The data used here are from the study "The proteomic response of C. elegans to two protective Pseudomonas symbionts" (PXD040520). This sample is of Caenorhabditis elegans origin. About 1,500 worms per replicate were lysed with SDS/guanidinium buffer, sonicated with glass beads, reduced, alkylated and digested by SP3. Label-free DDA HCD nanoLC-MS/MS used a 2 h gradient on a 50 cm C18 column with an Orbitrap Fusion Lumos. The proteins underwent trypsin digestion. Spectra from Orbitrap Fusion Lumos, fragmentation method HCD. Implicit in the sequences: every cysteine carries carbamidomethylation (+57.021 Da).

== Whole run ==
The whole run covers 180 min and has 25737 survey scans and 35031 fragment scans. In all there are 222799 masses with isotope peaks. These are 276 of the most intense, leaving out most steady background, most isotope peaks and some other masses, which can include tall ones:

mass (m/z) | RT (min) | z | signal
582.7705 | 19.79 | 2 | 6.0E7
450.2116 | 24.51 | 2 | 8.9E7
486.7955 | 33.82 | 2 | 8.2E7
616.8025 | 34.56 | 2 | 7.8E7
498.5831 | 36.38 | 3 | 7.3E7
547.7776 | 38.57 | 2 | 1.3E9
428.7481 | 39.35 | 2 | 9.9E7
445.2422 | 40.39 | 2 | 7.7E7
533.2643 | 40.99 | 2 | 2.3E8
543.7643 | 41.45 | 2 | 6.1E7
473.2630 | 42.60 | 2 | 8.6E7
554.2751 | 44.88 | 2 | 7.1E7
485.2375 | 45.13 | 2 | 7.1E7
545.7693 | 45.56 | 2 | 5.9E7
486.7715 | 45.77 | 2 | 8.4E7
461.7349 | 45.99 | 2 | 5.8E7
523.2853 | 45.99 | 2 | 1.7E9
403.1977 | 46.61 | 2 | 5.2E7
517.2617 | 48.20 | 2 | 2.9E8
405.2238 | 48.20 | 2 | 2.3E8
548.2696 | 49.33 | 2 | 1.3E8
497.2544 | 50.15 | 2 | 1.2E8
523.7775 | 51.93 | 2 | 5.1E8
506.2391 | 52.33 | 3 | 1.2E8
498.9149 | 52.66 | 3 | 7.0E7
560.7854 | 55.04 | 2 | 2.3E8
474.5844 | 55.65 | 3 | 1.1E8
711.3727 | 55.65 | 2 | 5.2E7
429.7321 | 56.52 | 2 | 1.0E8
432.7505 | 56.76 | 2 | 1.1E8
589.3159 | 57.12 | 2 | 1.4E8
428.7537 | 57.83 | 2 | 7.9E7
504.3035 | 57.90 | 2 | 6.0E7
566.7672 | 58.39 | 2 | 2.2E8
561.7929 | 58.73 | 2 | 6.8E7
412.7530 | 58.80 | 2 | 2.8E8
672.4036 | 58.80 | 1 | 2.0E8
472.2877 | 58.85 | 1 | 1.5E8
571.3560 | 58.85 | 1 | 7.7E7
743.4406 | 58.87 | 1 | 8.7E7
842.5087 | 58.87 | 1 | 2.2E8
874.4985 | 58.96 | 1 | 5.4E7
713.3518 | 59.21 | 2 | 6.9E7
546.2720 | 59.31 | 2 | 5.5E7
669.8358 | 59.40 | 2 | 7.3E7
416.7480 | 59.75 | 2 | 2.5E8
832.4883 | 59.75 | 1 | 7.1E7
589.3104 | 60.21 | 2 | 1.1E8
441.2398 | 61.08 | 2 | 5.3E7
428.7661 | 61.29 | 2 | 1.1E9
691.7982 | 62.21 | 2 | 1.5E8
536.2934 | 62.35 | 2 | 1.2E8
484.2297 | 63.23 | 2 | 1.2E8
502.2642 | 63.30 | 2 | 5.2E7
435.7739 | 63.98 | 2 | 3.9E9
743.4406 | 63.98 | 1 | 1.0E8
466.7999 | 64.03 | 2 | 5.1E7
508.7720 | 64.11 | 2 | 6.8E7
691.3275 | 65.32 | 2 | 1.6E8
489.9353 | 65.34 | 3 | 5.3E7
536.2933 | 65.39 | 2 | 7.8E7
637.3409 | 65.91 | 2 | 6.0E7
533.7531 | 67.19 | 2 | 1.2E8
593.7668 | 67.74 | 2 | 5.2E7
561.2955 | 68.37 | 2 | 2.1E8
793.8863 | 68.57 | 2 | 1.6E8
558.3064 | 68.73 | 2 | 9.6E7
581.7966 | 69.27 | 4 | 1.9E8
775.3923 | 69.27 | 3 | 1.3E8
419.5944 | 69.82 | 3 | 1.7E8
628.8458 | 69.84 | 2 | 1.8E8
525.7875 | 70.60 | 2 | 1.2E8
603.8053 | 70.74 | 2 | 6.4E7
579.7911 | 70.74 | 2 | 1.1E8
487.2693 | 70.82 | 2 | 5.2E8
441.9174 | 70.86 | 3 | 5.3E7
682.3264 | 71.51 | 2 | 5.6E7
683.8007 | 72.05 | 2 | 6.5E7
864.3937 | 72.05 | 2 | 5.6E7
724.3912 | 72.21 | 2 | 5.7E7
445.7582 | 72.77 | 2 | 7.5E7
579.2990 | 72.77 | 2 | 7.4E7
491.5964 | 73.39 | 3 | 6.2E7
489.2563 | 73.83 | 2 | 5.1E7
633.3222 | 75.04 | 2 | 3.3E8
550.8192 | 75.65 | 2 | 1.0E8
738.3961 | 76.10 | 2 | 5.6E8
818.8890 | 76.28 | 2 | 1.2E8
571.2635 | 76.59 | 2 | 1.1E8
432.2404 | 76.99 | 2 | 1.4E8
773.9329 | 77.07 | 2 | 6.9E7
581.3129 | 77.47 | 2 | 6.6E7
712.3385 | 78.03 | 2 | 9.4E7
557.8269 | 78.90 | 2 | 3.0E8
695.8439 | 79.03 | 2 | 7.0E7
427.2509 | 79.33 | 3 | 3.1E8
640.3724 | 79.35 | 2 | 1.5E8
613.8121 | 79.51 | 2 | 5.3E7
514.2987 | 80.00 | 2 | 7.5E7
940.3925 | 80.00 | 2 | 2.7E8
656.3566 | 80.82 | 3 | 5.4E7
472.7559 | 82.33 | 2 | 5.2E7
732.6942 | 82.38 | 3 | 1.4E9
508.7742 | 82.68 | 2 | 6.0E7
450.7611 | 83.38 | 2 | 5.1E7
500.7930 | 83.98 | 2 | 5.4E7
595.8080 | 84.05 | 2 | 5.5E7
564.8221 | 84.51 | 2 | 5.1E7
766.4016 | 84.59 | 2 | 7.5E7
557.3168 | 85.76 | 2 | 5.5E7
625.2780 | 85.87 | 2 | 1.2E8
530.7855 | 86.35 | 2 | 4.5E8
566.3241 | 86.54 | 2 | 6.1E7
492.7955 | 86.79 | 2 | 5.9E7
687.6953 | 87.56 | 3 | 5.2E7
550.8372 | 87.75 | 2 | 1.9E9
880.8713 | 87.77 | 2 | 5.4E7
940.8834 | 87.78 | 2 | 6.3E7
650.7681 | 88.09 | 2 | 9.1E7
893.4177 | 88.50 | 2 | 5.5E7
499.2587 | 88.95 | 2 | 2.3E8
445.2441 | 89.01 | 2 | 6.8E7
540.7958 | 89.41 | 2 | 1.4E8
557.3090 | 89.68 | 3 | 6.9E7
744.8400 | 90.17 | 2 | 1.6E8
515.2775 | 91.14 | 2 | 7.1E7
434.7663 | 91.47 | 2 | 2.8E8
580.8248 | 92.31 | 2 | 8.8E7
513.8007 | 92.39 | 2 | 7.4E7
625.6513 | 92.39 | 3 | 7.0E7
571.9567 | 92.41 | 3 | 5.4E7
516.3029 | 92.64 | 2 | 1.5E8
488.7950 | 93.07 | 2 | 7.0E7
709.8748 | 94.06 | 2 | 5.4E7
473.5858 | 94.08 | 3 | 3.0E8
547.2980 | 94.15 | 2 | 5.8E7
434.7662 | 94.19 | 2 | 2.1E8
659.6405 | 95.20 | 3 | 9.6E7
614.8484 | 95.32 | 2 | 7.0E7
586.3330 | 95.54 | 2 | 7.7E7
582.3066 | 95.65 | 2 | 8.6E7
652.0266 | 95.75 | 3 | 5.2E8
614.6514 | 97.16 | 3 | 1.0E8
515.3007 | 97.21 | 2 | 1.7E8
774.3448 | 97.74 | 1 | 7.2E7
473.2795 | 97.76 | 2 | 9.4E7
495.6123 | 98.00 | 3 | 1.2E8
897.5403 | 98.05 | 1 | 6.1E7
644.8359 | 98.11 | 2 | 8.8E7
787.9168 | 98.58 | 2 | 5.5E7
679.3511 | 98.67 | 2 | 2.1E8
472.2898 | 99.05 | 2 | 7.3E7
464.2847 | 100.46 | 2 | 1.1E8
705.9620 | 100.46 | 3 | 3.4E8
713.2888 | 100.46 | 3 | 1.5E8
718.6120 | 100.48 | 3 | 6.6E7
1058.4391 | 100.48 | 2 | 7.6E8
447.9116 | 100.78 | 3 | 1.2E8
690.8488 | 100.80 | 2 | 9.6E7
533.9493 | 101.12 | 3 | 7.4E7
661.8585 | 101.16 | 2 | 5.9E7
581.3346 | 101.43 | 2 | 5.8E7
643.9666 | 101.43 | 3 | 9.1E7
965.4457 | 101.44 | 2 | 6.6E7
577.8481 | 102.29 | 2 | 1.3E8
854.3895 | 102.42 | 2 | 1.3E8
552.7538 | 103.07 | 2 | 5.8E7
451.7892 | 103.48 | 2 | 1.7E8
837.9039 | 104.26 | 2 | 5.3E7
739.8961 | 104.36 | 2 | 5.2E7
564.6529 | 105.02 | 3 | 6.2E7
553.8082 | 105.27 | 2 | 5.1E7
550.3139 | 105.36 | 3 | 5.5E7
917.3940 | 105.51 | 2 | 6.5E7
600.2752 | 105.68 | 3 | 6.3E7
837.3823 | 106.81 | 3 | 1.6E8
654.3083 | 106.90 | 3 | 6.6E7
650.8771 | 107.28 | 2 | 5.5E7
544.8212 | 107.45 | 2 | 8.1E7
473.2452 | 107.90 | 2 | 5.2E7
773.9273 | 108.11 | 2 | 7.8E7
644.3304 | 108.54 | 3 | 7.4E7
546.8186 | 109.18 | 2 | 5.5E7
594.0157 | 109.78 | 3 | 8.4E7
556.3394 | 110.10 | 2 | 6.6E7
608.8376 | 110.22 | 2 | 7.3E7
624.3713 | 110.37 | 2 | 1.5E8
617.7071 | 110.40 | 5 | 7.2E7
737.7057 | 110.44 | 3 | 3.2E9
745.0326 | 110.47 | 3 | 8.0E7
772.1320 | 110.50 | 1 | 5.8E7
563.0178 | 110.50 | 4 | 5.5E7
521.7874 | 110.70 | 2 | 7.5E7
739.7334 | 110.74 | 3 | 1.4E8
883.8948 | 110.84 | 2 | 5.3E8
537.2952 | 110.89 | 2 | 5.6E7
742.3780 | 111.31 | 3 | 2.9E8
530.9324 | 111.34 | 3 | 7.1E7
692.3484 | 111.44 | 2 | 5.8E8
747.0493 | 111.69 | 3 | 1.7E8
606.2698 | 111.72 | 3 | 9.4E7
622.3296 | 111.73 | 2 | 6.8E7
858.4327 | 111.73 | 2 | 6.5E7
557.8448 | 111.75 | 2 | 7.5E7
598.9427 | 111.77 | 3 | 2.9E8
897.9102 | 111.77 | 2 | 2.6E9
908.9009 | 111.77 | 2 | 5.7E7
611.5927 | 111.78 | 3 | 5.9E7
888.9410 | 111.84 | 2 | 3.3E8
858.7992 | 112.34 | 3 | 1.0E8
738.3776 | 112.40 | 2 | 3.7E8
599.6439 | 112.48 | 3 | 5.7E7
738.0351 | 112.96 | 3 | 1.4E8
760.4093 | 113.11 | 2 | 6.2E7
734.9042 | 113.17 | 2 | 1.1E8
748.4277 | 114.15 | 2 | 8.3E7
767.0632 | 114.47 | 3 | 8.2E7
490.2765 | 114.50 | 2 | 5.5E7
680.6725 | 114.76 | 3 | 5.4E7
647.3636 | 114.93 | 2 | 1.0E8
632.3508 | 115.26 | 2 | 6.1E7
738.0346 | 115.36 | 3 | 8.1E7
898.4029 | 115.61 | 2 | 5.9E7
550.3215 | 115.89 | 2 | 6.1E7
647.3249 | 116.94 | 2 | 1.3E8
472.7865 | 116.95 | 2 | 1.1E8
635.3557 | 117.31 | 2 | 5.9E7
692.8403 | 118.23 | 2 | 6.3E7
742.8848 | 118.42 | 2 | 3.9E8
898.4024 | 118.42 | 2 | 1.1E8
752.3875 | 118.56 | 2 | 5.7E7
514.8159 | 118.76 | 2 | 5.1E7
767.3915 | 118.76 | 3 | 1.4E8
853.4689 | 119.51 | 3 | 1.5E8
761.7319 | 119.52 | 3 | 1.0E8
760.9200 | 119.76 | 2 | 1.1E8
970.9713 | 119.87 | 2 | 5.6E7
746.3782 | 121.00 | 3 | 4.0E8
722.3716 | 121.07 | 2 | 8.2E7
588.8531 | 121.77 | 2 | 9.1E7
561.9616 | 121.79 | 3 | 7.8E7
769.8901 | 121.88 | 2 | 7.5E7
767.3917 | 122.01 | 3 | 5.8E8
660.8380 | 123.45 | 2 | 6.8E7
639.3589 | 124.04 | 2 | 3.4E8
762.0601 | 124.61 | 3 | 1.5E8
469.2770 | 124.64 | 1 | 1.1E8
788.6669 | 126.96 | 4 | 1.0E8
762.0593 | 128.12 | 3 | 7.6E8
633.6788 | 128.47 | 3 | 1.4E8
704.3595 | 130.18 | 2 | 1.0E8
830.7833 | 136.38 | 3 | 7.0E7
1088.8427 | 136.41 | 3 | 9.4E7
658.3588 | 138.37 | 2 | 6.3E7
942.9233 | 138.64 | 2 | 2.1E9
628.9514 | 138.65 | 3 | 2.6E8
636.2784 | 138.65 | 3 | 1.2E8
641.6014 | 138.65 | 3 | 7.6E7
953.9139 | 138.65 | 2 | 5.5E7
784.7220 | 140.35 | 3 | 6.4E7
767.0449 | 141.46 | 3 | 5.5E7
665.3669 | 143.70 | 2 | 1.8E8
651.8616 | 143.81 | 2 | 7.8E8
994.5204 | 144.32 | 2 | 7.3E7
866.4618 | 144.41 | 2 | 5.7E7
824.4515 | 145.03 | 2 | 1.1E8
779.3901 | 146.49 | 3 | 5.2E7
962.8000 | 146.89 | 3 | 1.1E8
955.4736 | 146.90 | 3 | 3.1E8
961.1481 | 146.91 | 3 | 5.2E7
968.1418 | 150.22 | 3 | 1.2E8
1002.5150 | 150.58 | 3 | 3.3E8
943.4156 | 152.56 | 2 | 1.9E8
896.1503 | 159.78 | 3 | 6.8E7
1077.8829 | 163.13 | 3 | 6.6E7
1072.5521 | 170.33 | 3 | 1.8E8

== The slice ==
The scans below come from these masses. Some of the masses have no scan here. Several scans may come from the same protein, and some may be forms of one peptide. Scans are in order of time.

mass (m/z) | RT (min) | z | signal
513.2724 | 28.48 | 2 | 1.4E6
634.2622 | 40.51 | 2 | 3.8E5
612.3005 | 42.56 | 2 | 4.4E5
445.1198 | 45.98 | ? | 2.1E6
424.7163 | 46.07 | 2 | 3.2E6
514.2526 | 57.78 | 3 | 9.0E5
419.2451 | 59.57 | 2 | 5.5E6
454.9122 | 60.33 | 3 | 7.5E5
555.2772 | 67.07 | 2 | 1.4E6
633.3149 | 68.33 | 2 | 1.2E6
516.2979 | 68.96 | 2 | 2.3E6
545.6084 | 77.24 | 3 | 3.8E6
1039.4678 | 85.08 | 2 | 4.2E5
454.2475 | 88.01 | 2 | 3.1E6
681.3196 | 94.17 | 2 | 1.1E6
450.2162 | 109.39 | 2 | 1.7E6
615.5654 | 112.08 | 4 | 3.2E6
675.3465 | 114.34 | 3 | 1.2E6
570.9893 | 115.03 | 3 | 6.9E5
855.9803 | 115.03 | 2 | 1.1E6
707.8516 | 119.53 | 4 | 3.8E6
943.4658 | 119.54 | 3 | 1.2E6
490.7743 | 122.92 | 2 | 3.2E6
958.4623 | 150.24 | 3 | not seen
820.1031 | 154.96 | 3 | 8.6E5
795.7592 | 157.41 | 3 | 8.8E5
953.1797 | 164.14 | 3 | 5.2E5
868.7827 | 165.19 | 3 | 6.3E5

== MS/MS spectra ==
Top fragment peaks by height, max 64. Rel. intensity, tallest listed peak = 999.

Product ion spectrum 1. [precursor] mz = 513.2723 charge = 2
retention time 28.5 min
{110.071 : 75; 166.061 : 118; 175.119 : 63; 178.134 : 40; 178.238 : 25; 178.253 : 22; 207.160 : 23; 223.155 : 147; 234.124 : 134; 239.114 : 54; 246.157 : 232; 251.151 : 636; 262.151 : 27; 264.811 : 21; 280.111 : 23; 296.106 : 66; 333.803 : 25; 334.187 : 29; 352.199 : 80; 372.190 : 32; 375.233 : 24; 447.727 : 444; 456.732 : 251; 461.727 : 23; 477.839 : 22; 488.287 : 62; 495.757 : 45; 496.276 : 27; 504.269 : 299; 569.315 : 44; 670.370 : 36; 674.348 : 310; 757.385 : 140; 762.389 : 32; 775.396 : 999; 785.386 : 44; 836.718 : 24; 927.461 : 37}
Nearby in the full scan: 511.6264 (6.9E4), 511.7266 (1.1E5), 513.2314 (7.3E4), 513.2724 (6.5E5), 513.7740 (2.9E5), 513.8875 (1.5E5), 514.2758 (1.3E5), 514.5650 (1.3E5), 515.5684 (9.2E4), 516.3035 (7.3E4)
Peak labels: {"imm H": 110.071, "y1": 175.119, "a2": 223.155, "int HT": 239.114, "y2": 246.157, "b2": 251.151, "b3-H2O": 334.187, "b3": 352.199, "y8-H2O 2+": 447.727, "y8 2+": 456.732, "y4": 488.287, "parent-H2O 2+": 504.269, "y6": 674.348, "y7-H2O": 757.385, "y7": 775.396}
Peptide matches:
- LHTGEIEAR (prob. 0.99)

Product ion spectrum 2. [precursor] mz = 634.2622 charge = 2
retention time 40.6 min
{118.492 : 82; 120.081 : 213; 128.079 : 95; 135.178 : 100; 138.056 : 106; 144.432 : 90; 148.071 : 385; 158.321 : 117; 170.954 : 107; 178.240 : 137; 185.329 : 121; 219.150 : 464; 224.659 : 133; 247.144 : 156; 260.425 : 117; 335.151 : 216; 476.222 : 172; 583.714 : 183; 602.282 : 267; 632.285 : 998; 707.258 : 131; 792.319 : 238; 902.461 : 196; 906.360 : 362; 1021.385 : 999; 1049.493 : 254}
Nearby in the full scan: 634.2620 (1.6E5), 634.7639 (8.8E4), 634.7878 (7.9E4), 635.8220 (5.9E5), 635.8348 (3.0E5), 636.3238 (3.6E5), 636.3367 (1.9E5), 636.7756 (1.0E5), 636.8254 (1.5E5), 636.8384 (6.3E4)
Peak labels: {"imm F": 120.081, "a2": 219.150, "b2": 247.144, "y2": 335.151, "b4": 476.222, "y5": 632.285, "y6": 792.319, "y7": 906.360, "y8": 1021.385}
Peptide matches:
- FVDNCPAECR (prob. 0.99)

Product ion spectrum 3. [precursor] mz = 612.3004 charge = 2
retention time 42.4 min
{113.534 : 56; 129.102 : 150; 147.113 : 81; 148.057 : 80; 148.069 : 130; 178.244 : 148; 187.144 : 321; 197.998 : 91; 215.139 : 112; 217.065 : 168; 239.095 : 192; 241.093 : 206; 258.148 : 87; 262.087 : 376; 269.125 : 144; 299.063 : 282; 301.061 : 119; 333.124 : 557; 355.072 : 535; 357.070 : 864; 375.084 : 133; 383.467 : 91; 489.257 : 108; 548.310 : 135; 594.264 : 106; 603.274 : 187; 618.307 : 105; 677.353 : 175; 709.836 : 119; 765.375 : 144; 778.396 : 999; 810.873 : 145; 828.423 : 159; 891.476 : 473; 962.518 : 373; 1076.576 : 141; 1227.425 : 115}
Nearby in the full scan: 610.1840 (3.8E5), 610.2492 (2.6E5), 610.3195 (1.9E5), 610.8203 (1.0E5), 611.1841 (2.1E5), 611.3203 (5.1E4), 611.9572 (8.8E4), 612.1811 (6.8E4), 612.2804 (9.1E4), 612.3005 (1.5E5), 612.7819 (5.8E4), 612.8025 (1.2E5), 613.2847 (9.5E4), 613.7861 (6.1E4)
Peak labels: {"y1-H2O": 129.102, "y1": 147.113, "b2": 262.087, "b3-CH4SO": 269.125, "b3": 333.124, "y5": 548.310, "y6": 677.353, "y7": 778.396, "y8": 891.476, "y9": 962.518, "y10": 1076.576}
Peptide matches:
- M(+15.99)NAITESSNLK (prob. 0.99)

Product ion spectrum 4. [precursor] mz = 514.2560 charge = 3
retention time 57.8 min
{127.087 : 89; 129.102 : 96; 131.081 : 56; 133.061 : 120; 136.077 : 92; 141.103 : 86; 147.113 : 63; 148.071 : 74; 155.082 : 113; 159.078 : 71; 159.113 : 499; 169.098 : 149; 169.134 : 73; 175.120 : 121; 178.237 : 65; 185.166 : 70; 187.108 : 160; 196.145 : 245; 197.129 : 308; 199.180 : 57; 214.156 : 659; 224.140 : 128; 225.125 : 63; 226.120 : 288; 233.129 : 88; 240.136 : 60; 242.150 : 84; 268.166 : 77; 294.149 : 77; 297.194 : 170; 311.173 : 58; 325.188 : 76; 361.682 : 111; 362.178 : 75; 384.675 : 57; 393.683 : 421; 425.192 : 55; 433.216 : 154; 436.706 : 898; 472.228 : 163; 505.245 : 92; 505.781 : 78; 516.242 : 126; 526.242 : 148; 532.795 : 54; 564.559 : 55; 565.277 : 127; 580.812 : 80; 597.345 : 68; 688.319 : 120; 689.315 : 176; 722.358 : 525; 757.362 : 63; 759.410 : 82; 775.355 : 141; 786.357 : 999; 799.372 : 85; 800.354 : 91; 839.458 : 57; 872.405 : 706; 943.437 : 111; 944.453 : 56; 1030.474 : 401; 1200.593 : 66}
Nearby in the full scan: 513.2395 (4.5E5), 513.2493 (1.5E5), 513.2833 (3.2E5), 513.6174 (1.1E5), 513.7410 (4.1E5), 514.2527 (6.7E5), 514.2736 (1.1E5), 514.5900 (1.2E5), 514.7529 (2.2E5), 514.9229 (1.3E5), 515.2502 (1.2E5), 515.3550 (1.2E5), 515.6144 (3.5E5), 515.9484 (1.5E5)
Peak labels: {"a2": 159.113, "b2-H2O": 169.098, "y1": 175.120, "b2": 187.108, "b3-H2O": 226.120, "int PAV": 268.166, "int VGPA": 325.188, "y13 3+": 433.216, "y8 2+": 436.706, "y9 2+": 472.228, "y11 2+": 565.277, "y6": 688.319, "y7": 775.355, "y8": 872.405, "y9": 943.437, "y10": 1030.474}
Peptide matches:
- SVGPAVSAPSGGHFDR (prob. 0.99)

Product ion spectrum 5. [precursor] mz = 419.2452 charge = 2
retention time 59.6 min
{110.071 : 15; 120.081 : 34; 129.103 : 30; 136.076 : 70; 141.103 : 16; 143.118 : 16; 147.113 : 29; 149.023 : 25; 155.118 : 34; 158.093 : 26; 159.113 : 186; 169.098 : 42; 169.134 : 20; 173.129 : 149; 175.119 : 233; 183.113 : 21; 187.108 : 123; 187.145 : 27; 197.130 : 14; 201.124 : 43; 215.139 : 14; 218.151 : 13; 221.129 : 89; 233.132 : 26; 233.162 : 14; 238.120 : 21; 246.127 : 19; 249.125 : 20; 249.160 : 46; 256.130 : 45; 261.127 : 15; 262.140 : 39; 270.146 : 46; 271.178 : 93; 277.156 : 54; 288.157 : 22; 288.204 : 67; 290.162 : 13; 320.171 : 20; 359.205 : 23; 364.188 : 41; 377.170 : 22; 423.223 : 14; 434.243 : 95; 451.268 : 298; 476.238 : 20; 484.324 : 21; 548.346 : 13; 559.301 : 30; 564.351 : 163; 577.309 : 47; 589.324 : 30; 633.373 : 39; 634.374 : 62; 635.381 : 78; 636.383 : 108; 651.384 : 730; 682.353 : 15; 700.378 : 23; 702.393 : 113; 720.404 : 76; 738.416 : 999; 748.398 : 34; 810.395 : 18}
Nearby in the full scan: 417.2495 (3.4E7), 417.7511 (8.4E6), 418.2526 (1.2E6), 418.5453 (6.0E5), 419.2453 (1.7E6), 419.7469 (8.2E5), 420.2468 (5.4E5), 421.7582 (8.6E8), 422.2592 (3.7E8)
Peak labels: {"imm Y": 136.076, "y1-NH3": 158.093, "a2": 159.113, "b2-H2O": 169.098, "int SL-CO": 173.129, "y1": 175.119, "int SL-H2O": 183.113, "b2": 187.108, "int SL": 201.124, "int LY-CO": 249.160, "b3-H2O": 256.130, "int SSL-H2O": 270.146, "y2-NH3": 271.178, "int LY": 277.156, "int SSL": 288.157, "y2": 288.204, "int SLY": 364.188, "y3-NH3": 434.243, "y3": 451.268, "y4": 564.351, "y5-H2O": 633.373, "y5": 651.384, "y6-H2O": 720.404, "y6": 738.416}
Peptide matches:
- VSSLYLR (prob. 0.99)

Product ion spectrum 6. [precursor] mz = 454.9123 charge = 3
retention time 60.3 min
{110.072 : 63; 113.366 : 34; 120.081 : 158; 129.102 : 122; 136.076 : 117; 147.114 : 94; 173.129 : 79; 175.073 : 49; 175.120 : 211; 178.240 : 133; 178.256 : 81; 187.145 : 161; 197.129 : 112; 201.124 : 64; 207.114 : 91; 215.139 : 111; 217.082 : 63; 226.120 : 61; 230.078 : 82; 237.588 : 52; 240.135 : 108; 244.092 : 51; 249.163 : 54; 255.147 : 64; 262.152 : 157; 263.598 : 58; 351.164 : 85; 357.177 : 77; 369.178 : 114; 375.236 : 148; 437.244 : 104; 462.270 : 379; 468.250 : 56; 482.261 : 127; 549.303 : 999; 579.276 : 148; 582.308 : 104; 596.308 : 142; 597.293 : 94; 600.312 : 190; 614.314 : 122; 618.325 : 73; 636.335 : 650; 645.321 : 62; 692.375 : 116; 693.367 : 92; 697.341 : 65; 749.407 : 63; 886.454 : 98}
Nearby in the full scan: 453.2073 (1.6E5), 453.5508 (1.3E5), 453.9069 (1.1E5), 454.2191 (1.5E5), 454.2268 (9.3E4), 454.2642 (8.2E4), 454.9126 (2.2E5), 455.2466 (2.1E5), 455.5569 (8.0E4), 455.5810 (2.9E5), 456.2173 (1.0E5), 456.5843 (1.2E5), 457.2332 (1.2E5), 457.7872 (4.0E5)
Peak labels: {"int LS-CO": 173.129, "int SS": 175.073, "y1": 175.120, "int LS": 201.124, "b2-H2O": 240.135, "y2": 262.152, "int ELN": 357.177, "b3-H2O": 369.178, "y3": 375.236, "y4": 462.270, "b4-H2O": 482.261, "y5": 549.303, "b5-H2O": 596.308, "b5-NH3": 597.293, "b5": 614.314, "y6-H2O": 618.325, "y6": 636.335}
Peptide matches:
- EKELNLSSSLSR (prob. 0.99)

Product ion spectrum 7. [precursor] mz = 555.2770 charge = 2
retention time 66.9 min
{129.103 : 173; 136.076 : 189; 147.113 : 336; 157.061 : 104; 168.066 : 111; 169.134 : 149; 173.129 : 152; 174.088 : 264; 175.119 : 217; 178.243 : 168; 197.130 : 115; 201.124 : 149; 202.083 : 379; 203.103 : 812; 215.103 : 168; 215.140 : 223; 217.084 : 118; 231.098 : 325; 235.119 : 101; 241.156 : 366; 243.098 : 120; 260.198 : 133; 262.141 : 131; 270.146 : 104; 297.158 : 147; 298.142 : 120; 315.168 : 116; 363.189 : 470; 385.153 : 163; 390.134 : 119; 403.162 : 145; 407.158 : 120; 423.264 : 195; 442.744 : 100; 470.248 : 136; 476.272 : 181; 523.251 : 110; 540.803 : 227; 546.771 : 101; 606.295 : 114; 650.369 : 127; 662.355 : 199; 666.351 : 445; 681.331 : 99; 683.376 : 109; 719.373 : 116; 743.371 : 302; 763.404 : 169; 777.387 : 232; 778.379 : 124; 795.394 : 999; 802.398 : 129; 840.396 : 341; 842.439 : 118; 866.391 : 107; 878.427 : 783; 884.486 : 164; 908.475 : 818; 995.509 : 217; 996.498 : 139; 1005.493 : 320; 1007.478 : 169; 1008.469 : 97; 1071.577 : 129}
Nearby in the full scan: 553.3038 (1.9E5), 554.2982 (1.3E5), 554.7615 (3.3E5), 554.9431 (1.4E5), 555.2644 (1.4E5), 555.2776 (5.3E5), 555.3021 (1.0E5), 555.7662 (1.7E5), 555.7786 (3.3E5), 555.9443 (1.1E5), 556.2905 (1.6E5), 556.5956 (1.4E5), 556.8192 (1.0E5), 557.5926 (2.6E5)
Peak labels: {"y1-H2O": 129.103, "imm Y": 136.076, "y1": 147.113, "a2": 174.088, "b2": 202.083, "y2": 260.198, "b3-H2O": 297.158, "b3-NH3": 298.142, "b3": 315.168, "int NEY": 407.158, "y3": 423.264, "parent-NH3 2+": 546.771, "y5": 666.351, "y6-H2O": 777.387, "y6": 795.394, "y7": 908.475, "y8": 995.509}
Peptide matches:
- NSLENEYLK (prob. 0.99)
Probably mixed in: TEDTWITDK, 2+, precursor 554.76. Ions: b2 231.098, y2 262.141, y3 363.189, y4 476.272, y5 662.355, y6 763.404, y7 878.427, y8 1007.478

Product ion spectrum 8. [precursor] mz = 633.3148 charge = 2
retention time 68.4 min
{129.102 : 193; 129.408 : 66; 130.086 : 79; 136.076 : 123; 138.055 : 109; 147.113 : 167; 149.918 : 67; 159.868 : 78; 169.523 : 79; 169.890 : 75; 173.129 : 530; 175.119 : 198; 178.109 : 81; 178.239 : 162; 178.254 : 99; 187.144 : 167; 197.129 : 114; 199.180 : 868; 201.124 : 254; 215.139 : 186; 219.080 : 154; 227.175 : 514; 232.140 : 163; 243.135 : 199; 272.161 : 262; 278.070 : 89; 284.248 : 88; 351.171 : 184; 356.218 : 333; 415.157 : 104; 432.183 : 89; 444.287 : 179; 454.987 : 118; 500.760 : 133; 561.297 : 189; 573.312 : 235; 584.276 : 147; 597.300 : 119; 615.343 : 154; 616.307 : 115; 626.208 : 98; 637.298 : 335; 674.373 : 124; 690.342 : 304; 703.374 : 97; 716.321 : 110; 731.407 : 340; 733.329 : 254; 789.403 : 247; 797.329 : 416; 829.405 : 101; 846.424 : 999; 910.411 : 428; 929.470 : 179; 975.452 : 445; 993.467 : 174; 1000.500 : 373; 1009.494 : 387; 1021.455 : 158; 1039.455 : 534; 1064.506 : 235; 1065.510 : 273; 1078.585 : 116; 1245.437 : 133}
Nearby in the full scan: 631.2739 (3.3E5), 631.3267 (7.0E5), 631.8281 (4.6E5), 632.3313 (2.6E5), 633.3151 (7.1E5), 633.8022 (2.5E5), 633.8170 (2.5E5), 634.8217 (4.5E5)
Peak labels: {"y1-H2O": 129.102, "y1-NH3": 130.086, "y1": 147.113, "a2": 199.180, "b2": 227.175, "y3": 351.171, "b3": 356.218, "y6": 637.298, "y7-CH4SO": 733.329, "y7": 797.329, "y8": 910.411, "y9-CH4SO": 975.452, "y9": 1039.455}
Peptide matches:
- LLELCSAQGM(+15.99)K (prob. 0.99)

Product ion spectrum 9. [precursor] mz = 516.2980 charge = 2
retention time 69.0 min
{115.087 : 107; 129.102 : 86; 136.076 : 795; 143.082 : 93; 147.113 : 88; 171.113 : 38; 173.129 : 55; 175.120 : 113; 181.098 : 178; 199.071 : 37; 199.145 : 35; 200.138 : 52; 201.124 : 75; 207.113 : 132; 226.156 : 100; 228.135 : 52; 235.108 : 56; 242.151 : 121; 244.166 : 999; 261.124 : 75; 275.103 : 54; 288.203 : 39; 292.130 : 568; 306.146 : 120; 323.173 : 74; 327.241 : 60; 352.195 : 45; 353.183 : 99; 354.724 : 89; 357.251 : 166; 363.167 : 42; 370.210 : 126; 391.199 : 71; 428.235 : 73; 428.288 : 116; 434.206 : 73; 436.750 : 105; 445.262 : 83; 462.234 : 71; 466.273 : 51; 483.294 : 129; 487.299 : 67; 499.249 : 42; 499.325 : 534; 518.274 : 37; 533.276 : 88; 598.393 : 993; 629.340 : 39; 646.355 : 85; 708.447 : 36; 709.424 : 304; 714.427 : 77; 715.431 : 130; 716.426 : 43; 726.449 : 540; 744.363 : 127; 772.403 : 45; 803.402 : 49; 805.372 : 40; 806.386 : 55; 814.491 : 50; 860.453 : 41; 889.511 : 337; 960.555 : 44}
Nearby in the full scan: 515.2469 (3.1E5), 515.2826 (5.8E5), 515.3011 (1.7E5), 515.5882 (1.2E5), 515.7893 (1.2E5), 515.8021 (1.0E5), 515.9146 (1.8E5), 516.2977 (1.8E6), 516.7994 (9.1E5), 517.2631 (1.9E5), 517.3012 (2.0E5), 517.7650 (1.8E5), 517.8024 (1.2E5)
Peak labels: {"a2": 115.087, "y1-H2O": 129.102, "imm Y": 136.076, "b2": 143.082, "y1": 147.113, "int VA": 171.113, "int QV-CO": 200.138, "int AY-CO": 207.113, "y2-H2O": 226.156, "int QV": 228.135, "int AY": 235.108, "int VAA": 242.151, "y2": 244.166, "int YQ": 292.130, "b3": 306.146, "y3": 357.251, "int AYQ": 363.167, "int QVAA": 370.210, "int YQV": 391.199, "y4": 428.288, "b4": 434.206, "y8-NH3 2+": 436.750, "y8 2+": 445.262, "int AYQV": 462.234, "y5": 499.325, "b5": 533.276, "y6": 598.393, "y7-NH3": 709.424, "y7": 726.449, "y8": 889.511, "y9": 960.555}
Peptide matches:
- AAYQVAALPK (prob. 0.99)

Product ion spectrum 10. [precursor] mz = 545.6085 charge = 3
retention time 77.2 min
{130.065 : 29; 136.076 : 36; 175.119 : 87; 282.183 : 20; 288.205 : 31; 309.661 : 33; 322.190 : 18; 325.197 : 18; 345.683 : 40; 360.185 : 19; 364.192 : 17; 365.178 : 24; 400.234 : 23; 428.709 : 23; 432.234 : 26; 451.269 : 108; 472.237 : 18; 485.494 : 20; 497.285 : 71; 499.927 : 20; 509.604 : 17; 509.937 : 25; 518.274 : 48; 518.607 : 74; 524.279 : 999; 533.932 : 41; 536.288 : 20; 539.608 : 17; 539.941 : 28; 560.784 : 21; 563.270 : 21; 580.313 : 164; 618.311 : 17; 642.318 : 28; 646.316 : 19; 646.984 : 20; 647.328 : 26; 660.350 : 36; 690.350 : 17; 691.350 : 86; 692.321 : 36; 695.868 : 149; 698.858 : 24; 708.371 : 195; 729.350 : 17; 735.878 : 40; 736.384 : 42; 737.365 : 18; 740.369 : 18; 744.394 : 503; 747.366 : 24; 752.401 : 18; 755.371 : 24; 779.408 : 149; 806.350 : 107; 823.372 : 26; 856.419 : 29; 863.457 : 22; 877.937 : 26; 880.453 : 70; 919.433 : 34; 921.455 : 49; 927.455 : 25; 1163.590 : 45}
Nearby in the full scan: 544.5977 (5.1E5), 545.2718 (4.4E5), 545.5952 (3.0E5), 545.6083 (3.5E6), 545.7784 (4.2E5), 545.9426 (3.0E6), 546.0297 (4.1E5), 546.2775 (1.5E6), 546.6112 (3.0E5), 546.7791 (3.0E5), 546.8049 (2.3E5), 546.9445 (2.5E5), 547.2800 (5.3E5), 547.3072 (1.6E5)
Peak labels: {"imm Y": 136.076, "y1": 175.119, "y2": 288.205, "int PAR": 325.197, "y5-H2O 2+": 345.683, "b7 2+": 428.709, "y3": 451.269, "b4": 472.237, "parent-CH4SO 3+": 524.279, "parent-H2O 3+": 539.608, "parent-NH3 3+": 539.941, "y4": 580.313, "y10 2+": 660.350, "y5-NH3": 691.350, "y11 2+": 695.868, "y5": 708.371, "y12-NH3 2+": 735.878, "y12-NH3 2+ 13C": 736.384, "b6-H2O": 737.365, "y12 2+": 744.394, "b6": 755.371, "y6": 779.408, "b7": 856.419, "b8-CH4SO": 863.457, "y7": 880.453, "b8": 927.455, "y9": 1163.590}
Peptide matches:
- M(+15.99)PARPWTAQEYLR (prob. 0.99)

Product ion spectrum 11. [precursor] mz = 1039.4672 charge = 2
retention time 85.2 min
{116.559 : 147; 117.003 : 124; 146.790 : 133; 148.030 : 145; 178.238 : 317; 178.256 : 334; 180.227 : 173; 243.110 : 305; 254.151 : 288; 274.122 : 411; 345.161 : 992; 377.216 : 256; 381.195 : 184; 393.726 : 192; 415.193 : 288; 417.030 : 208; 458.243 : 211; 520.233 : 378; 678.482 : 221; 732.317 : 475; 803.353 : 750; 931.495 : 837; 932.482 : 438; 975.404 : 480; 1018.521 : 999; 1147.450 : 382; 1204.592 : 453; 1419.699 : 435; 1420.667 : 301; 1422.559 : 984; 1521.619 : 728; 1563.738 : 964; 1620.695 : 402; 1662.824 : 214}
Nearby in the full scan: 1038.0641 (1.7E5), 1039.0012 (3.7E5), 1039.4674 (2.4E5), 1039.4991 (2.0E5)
Peak labels: {"b2": 274.122, "b3": 345.161, "b4": 458.243, "y4": 520.233, "y6": 732.317, "y7": 803.353, "b9": 931.495, "y9": 975.404, "y11": 1147.450, "y14": 1422.559, "y15": 1521.619, "y16": 1620.695}
Peptide matches:
- LCAIVVSSTGDGDAPDNCAR (prob. 0.99)
Probably mixed in: ATNQVGSSQWSPEQSITTR, 2+, precursor 1039.00. Ions: y3 377.216, b4 415.193, y9 1018.521, y12 1419.699, y14 1563.738, y15 1662.824

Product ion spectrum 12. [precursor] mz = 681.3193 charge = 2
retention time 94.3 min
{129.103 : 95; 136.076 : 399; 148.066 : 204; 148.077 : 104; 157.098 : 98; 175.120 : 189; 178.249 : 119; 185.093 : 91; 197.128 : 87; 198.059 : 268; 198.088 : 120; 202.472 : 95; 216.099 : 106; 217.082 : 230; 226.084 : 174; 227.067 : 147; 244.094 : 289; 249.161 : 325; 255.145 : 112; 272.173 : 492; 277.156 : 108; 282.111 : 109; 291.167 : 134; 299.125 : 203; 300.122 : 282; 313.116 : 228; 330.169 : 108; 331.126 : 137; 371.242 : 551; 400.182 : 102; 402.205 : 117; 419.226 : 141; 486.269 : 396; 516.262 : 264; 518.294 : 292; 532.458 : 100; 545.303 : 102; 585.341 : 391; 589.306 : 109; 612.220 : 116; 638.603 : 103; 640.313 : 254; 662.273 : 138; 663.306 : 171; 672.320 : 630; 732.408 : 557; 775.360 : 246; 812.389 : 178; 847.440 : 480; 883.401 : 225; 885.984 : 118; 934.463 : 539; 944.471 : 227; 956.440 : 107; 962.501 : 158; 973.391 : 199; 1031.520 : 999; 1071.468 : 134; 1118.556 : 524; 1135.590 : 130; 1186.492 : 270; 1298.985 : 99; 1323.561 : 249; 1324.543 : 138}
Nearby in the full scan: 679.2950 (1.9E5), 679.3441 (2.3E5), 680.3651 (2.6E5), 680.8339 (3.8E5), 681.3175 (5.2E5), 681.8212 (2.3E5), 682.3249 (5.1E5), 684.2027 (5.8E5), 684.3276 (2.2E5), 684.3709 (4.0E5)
Peak labels: {"int SP-CO": 157.098, "y1": 175.120, "int SP": 185.093, "int VP": 197.128, "a2": 216.099, "b2-H2O": 226.084, "b2-NH3": 227.067, "b2": 244.094, "y2-NH3": 255.145, "y2": 272.173, "int DSP-H2O": 282.111, "int DSP": 300.122, "b3-H2O": 313.116, "b3": 331.126, "y3": 371.242, "y4": 486.269, "y9 2+": 516.262, "y5": 585.341, "parent-H2O 2+": 672.320, "y6": 732.408, "y7": 847.440, "y8": 934.463, "b9-H2O": 973.391, "y9": 1031.520, "y10": 1118.556}
Peptide matches:
- QDSPSDFVDVPR (prob. 0.99)

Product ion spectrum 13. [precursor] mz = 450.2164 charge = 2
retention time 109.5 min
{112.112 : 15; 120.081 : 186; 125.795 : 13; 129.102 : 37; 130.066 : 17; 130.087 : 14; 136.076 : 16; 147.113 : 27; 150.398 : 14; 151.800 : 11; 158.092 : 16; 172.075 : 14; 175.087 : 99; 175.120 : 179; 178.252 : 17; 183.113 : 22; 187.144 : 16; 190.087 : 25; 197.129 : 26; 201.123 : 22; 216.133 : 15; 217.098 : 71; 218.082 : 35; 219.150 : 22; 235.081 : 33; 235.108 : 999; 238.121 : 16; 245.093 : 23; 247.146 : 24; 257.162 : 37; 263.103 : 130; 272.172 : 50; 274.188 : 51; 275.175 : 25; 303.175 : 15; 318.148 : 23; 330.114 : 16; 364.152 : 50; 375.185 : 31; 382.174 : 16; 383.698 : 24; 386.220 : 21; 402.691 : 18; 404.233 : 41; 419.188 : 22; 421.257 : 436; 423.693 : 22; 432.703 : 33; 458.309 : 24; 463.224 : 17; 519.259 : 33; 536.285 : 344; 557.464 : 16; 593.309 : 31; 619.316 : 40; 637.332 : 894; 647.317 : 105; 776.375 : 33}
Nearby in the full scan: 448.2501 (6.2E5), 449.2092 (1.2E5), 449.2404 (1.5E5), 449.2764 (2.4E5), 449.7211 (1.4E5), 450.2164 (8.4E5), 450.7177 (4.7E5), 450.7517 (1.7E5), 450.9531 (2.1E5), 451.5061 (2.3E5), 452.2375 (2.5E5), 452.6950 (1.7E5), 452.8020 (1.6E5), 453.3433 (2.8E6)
Peak labels: {"imm F": 120.081, "y1-NH3": 158.092, "y1": 175.120, "int FV-CO": 219.150, "a2": 235.108, "b2-H2O": 245.093, "int FV": 247.146, "y2-NH3": 257.162, "b2": 263.103, "y2": 274.188, "b3": 364.152, "y6-H2O 2+": 383.698, "y3-NH3": 404.233, "y3": 421.257, "int TDFV": 463.224, "y4-NH3": 519.259, "y4": 536.285, "y5-H2O": 619.316, "y5": 637.332}
Peptide matches:
- DFTDFVR (prob. 0.98)

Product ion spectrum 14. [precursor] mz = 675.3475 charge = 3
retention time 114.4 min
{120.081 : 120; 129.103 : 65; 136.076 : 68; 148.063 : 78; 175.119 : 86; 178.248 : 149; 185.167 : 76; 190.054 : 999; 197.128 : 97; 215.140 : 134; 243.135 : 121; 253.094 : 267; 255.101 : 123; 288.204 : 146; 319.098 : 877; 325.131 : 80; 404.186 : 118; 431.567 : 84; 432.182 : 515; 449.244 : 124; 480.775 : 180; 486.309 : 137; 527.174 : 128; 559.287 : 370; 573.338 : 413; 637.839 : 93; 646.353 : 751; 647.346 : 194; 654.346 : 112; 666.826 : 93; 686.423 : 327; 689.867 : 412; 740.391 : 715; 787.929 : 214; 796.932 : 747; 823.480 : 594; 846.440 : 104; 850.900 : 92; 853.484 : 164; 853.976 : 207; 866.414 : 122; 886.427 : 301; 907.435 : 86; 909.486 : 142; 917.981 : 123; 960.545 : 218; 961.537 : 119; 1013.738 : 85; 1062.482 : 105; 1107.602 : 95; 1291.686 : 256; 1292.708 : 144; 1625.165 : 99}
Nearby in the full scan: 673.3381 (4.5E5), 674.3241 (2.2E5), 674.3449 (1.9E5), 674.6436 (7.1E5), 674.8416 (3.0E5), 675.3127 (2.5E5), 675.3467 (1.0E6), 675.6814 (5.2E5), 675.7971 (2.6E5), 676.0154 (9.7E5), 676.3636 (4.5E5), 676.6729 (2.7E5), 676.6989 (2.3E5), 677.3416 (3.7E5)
Peak labels: {"imm F": 120.081, "y1": 175.119, "b1": 190.054, "int LT-H2O": 197.128, "int LT": 215.140, "int EL": 243.135, "b2": 319.098, "a3": 404.186, "b3": 432.182, "y8 2+": 480.775, "y4": 486.309, "y5": 573.338, "y11-NH3 2+": 637.839, "y11 2+": 646.353, "y6": 686.423, "y12 2+": 689.867, "y13 2+": 740.391, "y14-H2O 2+": 787.929, "y14 2+": 796.932, "y7": 823.480, "y15 2+": 853.484, "y16-NH3 2+": 909.486, "y8": 960.545, "y9": 1107.602, "y11": 1291.686}
Peptide matches:
- (+42.01)-M(+15.99)ELLTSPSFHHISPLTR (prob. 0.99)

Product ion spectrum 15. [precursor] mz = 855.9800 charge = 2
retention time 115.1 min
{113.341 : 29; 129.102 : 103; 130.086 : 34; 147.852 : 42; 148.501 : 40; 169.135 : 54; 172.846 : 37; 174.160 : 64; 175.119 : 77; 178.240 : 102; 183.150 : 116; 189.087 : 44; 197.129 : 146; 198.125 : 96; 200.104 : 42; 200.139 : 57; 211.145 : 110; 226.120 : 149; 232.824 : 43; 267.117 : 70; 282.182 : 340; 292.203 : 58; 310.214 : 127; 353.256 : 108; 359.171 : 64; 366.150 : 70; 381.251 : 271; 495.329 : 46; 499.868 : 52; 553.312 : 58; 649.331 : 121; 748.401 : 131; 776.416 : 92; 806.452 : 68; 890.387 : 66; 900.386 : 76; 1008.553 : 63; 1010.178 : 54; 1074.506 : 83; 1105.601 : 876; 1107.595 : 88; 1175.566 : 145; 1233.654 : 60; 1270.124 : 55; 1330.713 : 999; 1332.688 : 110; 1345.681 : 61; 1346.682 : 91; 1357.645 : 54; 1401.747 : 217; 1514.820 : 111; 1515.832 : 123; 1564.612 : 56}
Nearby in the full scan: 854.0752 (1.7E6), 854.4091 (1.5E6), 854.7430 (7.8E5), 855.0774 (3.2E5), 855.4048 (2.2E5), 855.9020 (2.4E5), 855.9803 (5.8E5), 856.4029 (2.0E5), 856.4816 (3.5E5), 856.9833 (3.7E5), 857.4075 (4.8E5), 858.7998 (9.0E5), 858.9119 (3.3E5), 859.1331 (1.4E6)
Peak labels: {"a2": 169.135, "y1": 175.119, "int PI-CO": 183.150, "b2": 197.129, "int PQ-CO": 198.125, "int PI": 211.145, "int PQ": 226.120, "int PIA": 282.182, "b3-H2O": 292.203, "b3": 310.214, "a4": 353.256, "y3-NH3": 359.171, "b4": 381.251, "y10 2+": 553.312, "y6": 649.331, "y7": 748.401, "y15 2+": 806.452, "y9": 1008.553, "y10": 1105.601, "y11": 1233.654, "y12": 1330.713, "y13": 1401.747, "y14": 1514.820, "y14 13C": 1515.832}
Peptide matches:
- VPIAPQPFIVSSVSNR (prob. 0.99)

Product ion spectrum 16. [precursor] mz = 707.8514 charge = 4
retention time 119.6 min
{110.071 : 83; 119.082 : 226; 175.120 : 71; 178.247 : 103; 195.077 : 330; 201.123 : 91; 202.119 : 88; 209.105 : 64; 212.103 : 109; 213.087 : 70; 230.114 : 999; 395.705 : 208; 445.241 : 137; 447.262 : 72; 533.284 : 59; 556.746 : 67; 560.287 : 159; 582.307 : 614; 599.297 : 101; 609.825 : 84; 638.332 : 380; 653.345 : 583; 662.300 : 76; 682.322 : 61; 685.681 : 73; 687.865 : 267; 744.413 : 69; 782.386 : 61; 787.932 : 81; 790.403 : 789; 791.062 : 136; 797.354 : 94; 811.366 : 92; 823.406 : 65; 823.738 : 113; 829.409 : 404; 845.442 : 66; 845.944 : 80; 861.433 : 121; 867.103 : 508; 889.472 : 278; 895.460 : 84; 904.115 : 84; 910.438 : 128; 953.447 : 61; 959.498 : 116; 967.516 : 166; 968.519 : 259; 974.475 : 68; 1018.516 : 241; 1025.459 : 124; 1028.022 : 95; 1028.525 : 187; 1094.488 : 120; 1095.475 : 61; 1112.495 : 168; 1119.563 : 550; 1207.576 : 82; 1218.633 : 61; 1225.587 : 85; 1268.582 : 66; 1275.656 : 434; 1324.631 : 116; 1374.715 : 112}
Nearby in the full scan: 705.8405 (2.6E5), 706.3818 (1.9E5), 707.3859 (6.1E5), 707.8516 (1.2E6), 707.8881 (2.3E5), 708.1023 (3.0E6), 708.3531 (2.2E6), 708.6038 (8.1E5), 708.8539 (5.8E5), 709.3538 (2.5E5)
Peak labels: {"imm H": 110.071, "y1": 175.120, "int SL": 201.123, "a2": 202.119, "int HA": 209.105, "b2-H2O": 212.103, "b2-NH3": 213.087, "b2": 230.114, "y6 2+": 395.705, "y7 2+": 445.241, "y9 2+": 560.287, "y4": 582.307, "y10 2+": 609.825, "y11 2+": 638.332, "y5": 653.345, "b12-H2O 2+": 662.300, "y18 3+": 685.681, "y12 2+": 687.865, "y13 2+": 744.413, "y14 2+": 787.932, "y6": 790.403, "y21 3+": 791.062, "y22 3+": 829.409, "y15 2+": 845.442, "y15 2+ 13C": 845.944, "y23 3+": 867.103, "y7": 889.472, "y17 2+": 959.498, "y8": 1018.516, "y18 2+": 1028.022, "y18 2+ 13C": 1028.525, "y9": 1119.563, "y10": 1218.633, "y11": 1275.656, "y12": 1374.715}
Peptide matches:
- TQIDSTQHEVDSLVGVTEVHAPFYR (prob. 0.99)

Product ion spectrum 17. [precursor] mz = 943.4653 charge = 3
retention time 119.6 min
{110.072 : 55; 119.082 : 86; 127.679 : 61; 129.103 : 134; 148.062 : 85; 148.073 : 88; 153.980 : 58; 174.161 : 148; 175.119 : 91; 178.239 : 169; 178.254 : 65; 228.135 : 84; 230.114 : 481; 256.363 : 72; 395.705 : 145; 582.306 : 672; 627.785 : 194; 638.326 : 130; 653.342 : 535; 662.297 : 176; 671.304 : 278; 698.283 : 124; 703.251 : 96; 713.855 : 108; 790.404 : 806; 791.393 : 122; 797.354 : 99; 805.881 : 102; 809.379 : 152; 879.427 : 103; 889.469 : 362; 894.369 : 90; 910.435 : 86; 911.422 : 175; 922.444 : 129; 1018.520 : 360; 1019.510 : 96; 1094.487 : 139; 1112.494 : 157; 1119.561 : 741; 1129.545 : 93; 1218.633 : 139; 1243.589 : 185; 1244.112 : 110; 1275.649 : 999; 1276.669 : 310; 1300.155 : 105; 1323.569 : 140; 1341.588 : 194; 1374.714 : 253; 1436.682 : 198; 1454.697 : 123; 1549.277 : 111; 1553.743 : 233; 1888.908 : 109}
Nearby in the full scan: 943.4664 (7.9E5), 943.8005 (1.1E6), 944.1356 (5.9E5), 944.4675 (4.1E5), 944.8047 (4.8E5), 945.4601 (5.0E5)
Same neutral mass as scan 16, in a different charge state and at about the same time. Recurring here: scan 16's y6 2+, y7, y8, y9, y10, y11, y11 2+ and y12.
Peak labels: {"imm H": 110.072, "y1": 175.119, "b2": 230.114, "y6 2+": 395.705, "y4": 582.306, "b11 2+": 627.785, "y11 2+": 638.326, "y5": 653.342, "b12-H2O 2+": 662.297, "b12 2+": 671.304, "y6": 790.404, "b15 2+": 805.881, "y7": 889.469, "b8": 911.422, "y8": 1018.520, "y18-NH3 2+": 1019.510, "y9": 1119.561, "y10": 1218.633, "y22 2+": 1243.589, "y11": 1275.649, "y23 2+": 1300.155, "b12-H2O": 1323.569, "b12": 1341.588, "y12": 1374.714, "b13-H2O": 1436.682, "b13": 1454.697, "b14": 1553.743}
Peptide matches:
- TQIDSTQHEVDSLVGVTEVHAPFYR (prob. 0.99)

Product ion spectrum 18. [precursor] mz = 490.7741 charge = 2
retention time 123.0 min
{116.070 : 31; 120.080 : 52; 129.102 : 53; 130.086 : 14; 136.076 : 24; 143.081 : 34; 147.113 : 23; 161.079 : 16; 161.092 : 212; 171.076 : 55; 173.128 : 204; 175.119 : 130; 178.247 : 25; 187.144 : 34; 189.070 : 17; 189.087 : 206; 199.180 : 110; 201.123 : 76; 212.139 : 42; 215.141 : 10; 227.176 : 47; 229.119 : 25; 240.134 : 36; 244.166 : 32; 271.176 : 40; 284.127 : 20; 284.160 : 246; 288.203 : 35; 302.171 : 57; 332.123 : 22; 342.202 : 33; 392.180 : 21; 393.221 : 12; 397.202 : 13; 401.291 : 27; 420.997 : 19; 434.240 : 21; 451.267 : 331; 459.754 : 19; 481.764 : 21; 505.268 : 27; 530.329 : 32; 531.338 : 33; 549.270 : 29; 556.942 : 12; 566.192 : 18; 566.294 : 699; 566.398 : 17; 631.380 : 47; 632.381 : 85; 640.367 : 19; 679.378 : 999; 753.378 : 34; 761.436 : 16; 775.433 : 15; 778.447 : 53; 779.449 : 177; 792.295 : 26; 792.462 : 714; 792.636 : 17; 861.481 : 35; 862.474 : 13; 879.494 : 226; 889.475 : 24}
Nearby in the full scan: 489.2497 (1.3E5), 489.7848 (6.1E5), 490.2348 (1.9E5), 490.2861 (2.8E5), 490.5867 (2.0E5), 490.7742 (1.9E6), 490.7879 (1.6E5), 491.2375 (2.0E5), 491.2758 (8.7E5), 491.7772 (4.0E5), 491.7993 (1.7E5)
Peak labels: {"imm Y": 136.076, "a2": 161.092, "b2-H2O": 171.076, "y1": 175.119, "int TL-CO": 187.144, "b2": 189.087, "int LL-CO": 199.180, "int TL": 215.141, "int LL": 227.176, "int LD": 229.119, "y2-NH3": 271.176, "b3-H2O": 284.160, "y2": 288.203, "b3": 302.171, "int LLD": 342.202, "int LDY": 392.180, "y3-NH3": 434.240, "y3": 451.267, "parent-H2O 2+": 481.764, "int LLDY": 505.268, "y4-NH3": 549.270, "y4": 566.294, "y5": 679.378, "y6-NH3": 775.433, "y6": 792.462}
Peptide matches:
- STLLDYIR (prob. 0.98)
Probably mixed in: SLFTEILR, 2+, precursor 489.78. Ions: b2 201.123, y3 401.291, y4 530.329, y5 631.380, y6 778.447

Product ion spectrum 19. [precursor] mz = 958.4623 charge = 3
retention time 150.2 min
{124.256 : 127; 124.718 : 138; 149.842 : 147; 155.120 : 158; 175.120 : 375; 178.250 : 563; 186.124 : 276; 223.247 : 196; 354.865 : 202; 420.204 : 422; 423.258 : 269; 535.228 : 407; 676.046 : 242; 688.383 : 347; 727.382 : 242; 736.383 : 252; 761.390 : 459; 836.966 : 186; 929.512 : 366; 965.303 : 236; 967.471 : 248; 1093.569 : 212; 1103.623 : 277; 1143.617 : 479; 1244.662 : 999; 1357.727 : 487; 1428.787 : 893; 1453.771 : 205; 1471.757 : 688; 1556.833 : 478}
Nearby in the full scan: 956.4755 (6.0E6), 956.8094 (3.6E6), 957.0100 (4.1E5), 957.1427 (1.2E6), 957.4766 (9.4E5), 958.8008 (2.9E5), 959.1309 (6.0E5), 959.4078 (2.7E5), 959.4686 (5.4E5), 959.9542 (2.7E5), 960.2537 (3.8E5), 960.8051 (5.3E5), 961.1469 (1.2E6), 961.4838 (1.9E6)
Peak labels: no ion series assigned
Peptide matches: no peptide assigned

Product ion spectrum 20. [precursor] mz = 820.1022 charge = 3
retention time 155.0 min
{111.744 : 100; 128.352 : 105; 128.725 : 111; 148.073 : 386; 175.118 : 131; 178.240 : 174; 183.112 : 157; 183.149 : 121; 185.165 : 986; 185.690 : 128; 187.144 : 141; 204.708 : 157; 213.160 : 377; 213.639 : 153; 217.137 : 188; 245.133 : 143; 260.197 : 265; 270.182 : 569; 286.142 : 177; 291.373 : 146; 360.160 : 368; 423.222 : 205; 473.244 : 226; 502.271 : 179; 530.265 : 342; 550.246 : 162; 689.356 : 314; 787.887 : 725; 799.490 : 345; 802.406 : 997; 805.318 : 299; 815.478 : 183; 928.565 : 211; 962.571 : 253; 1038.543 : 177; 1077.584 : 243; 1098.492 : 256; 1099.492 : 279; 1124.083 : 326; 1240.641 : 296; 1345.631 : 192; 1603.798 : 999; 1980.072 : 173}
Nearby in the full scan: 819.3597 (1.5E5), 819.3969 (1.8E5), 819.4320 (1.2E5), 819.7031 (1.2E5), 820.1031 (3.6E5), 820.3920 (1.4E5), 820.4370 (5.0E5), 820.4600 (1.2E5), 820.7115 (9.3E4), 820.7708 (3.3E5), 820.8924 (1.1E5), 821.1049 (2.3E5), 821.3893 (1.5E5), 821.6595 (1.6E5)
Peak labels: {"a2": 185.165, "y3 2+": 187.144, "b2": 213.160, "int ML-CO": 217.137, "int ML": 245.133, "y2": 260.197, "b3": 270.182, "int GID": 286.142, "int IDM": 360.160, "int IDML": 473.244, "y11 2+": 689.356, "y7": 799.490, "y13 2+": 802.406, "int PEHYDY": 805.318, "y9": 1077.584, "y10": 1240.641, "y13": 1603.798}
Peptide matches:
- VIGIDMLIPEHYDYPEISLLK (prob. 0.99)

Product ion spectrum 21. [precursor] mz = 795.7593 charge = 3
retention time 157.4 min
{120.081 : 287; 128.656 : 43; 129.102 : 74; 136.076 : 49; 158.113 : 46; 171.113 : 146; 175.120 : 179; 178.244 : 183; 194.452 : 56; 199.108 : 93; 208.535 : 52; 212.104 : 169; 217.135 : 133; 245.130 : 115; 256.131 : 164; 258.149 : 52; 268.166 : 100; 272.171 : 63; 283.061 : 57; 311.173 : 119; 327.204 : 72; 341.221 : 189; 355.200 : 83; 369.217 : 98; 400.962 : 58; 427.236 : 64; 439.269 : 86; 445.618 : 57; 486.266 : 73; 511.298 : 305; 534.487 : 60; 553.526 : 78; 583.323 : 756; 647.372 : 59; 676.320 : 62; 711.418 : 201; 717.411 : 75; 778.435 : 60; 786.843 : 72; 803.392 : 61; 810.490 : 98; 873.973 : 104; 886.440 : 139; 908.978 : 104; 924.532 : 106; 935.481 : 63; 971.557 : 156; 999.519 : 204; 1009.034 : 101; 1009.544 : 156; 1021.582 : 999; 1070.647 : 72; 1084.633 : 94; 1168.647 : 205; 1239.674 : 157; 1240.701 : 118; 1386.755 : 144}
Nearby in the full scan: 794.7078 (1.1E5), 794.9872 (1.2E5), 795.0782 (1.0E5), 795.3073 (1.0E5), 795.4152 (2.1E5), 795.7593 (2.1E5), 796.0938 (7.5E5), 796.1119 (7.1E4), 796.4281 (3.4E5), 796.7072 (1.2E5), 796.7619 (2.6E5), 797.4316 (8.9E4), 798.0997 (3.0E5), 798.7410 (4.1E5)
Peak labels: {"imm F": 120.081, "a2": 171.113, "y1": 175.120, "b2": 199.108, "int PN": 212.104, "int FP-CO": 217.135, "int FP": 245.130, "b3": 256.131, "int PGL": 268.166, "int PNV": 311.173, "a4": 341.221, "int PGLS": 355.200, "b4": 369.217, "int PNVK": 439.269, "y4": 486.266, "y9 2+": 511.298, "y5": 583.323, "y6": 711.418, "y7": 810.490, "b9": 886.440, "y16 2+": 908.978, "y8": 924.532, "b10": 999.519, "y18 2+": 1009.034, "y18 2+ 13C": 1009.544, "y9": 1021.582, "y10": 1168.647, "y11": 1239.674, "y12": 1386.755}
Peptide matches:
- TPGLSLADMLFAFPNVKPPVDR (prob. 0.99)

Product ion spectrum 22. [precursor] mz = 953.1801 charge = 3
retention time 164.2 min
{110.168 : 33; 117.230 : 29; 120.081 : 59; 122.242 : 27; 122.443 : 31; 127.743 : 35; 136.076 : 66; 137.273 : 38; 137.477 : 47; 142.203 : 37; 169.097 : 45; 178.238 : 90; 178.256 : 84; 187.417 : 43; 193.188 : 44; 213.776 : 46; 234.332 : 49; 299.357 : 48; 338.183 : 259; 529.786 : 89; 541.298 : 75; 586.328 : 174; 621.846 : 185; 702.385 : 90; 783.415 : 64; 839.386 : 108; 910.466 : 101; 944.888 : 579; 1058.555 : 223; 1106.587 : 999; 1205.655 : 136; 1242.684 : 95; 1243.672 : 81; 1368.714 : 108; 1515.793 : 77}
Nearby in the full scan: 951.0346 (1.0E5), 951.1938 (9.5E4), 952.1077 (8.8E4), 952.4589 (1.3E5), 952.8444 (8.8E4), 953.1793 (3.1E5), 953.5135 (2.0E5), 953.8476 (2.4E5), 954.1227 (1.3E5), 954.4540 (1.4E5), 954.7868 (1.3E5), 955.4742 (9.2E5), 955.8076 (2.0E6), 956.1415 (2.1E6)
Peak labels: {"imm F": 120.081, "imm Y": 136.076, "int PA": 169.097, "y2": 338.183, "int PVTSGV": 541.298, "b7": 702.385, "y8": 910.466, "b11": 1058.555, "y10": 1106.587, "y11": 1205.655, "b13": 1242.684, "y12": 1368.714, "y13": 1515.793}
Peptide matches:
- IGGLM(+15.99)TISTPAIAVFYVPVTSGVIDYR with an M+1 precursor (prob. 0.90)

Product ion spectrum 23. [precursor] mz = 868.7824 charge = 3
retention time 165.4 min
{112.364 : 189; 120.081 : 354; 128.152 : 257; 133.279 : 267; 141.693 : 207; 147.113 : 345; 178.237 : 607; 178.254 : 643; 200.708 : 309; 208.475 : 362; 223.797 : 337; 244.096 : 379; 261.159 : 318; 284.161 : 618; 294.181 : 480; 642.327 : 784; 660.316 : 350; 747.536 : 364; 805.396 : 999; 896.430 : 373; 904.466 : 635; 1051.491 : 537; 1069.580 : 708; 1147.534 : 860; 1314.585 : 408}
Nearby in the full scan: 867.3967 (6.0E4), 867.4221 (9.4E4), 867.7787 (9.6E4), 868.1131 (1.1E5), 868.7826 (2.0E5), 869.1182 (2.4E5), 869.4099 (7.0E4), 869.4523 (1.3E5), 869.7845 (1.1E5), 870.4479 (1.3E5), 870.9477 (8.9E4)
Peak labels: {"imm F": 120.081, "y1": 147.113, "b3-H2O": 284.161, "y2": 294.181, "y5": 642.327, "y6": 805.396, "y7": 904.466, "b10": 1069.580, "y9": 1147.534}
Peptide matches:
- TTVLLQNIADFAAVNEVYGQYFK (prob. 0.90)

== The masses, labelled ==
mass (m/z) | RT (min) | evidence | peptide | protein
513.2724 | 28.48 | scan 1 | LHTGEIEAR | rpn-9
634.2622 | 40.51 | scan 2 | FVDNCPAECR | nid-1
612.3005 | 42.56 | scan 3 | M(+15.99)NAITESSNLK | mtrr-1
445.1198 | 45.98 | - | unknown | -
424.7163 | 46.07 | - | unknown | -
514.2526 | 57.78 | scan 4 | SVGPAVSAPSGGHFDR | nid-1
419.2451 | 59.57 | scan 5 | VSSLYLR | rpn-9
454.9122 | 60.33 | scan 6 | EKELNLSSSLSR | C18B2.3
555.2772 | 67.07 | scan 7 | NSLENEYLK | mtrr-1
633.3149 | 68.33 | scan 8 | LLELCSAQGM(+15.99)K | mtrr-1
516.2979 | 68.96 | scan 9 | AAYQVAALPK | C23G10.2
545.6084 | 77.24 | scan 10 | M(+15.99)PARPWTAQEYLR | ril-1
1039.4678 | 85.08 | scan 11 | LCAIVVSSTGDGDAPDNCAR | mtrr-1
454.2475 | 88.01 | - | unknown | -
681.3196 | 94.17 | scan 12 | QDSPSDFVDVPR | mtrr-1
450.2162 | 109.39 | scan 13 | DFTDFVR | mtrr-1
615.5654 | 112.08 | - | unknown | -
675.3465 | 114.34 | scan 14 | (+42.01)-M(+15.99)ELLTSPSFHHISPLTR | C18B2.3
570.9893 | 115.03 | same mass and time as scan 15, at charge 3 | VPIAPQPFIVSSVSNR | mtrr-1
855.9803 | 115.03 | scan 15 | VPIAPQPFIVSSVSNR | mtrr-1
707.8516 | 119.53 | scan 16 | TQIDSTQHEVDSLVGVTEVHAPFYR | rpn-9
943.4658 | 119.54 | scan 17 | TQIDSTQHEVDSLVGVTEVHAPFYR | rpn-9
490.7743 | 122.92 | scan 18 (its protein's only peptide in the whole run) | STLLDYIR | C01G5.9 (rests on one peptide)
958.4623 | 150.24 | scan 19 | unknown | -
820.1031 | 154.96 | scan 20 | VIGIDMLIPEHYDYPEISLLK | mtrr-1
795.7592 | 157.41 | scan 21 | TPGLSLADMLFAFPNVKPPVDR | mtrr-1
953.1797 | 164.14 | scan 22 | IGGLM(+15.99)TISTPAIAVFYVPVTSGVIDYR with an M+1 precursor | nid-1
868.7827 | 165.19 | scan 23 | TTVLLQNIADFAAVNEVYGQYFK | C23G10.2

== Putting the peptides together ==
- Scans 1, 5, 16 and 17: 3 peptides of 26S proteasome non-ATPase regulatory subunit 13 (rpn-9, Q22253). These scans cover residues 116-124 and 142-173 of its 387 residues.
- Scans 2, 4 and 22: 3 peptides of Nidogen (nid-1, Q93791). These scans cover residues 80-106, 265-274 and 619-634 of its 1584 residues.
- Scans 3, 7, 8, 11, 12, 13, 15, 20 and 21: 9 peptides of Methionine synthase reductase (mtrr-1, Q17574). These scans cover residues 52-71, 79-87, 161-171, 202-222, 235-250, 405-444 and 554-565 of its 682 residues.
- Scans 6 and 14: 2 peptides of Uncharacterized protein (C18B2.3, Q18074). These scans cover residues 1-17 and 208-219 of its 236 residues.
- Scans 9 and 23: 2 peptides of RutC family protein C23G10.2 (C23G10.2, Q10121). These scans cover residues 113-135 and 142-151 of its 171 residues.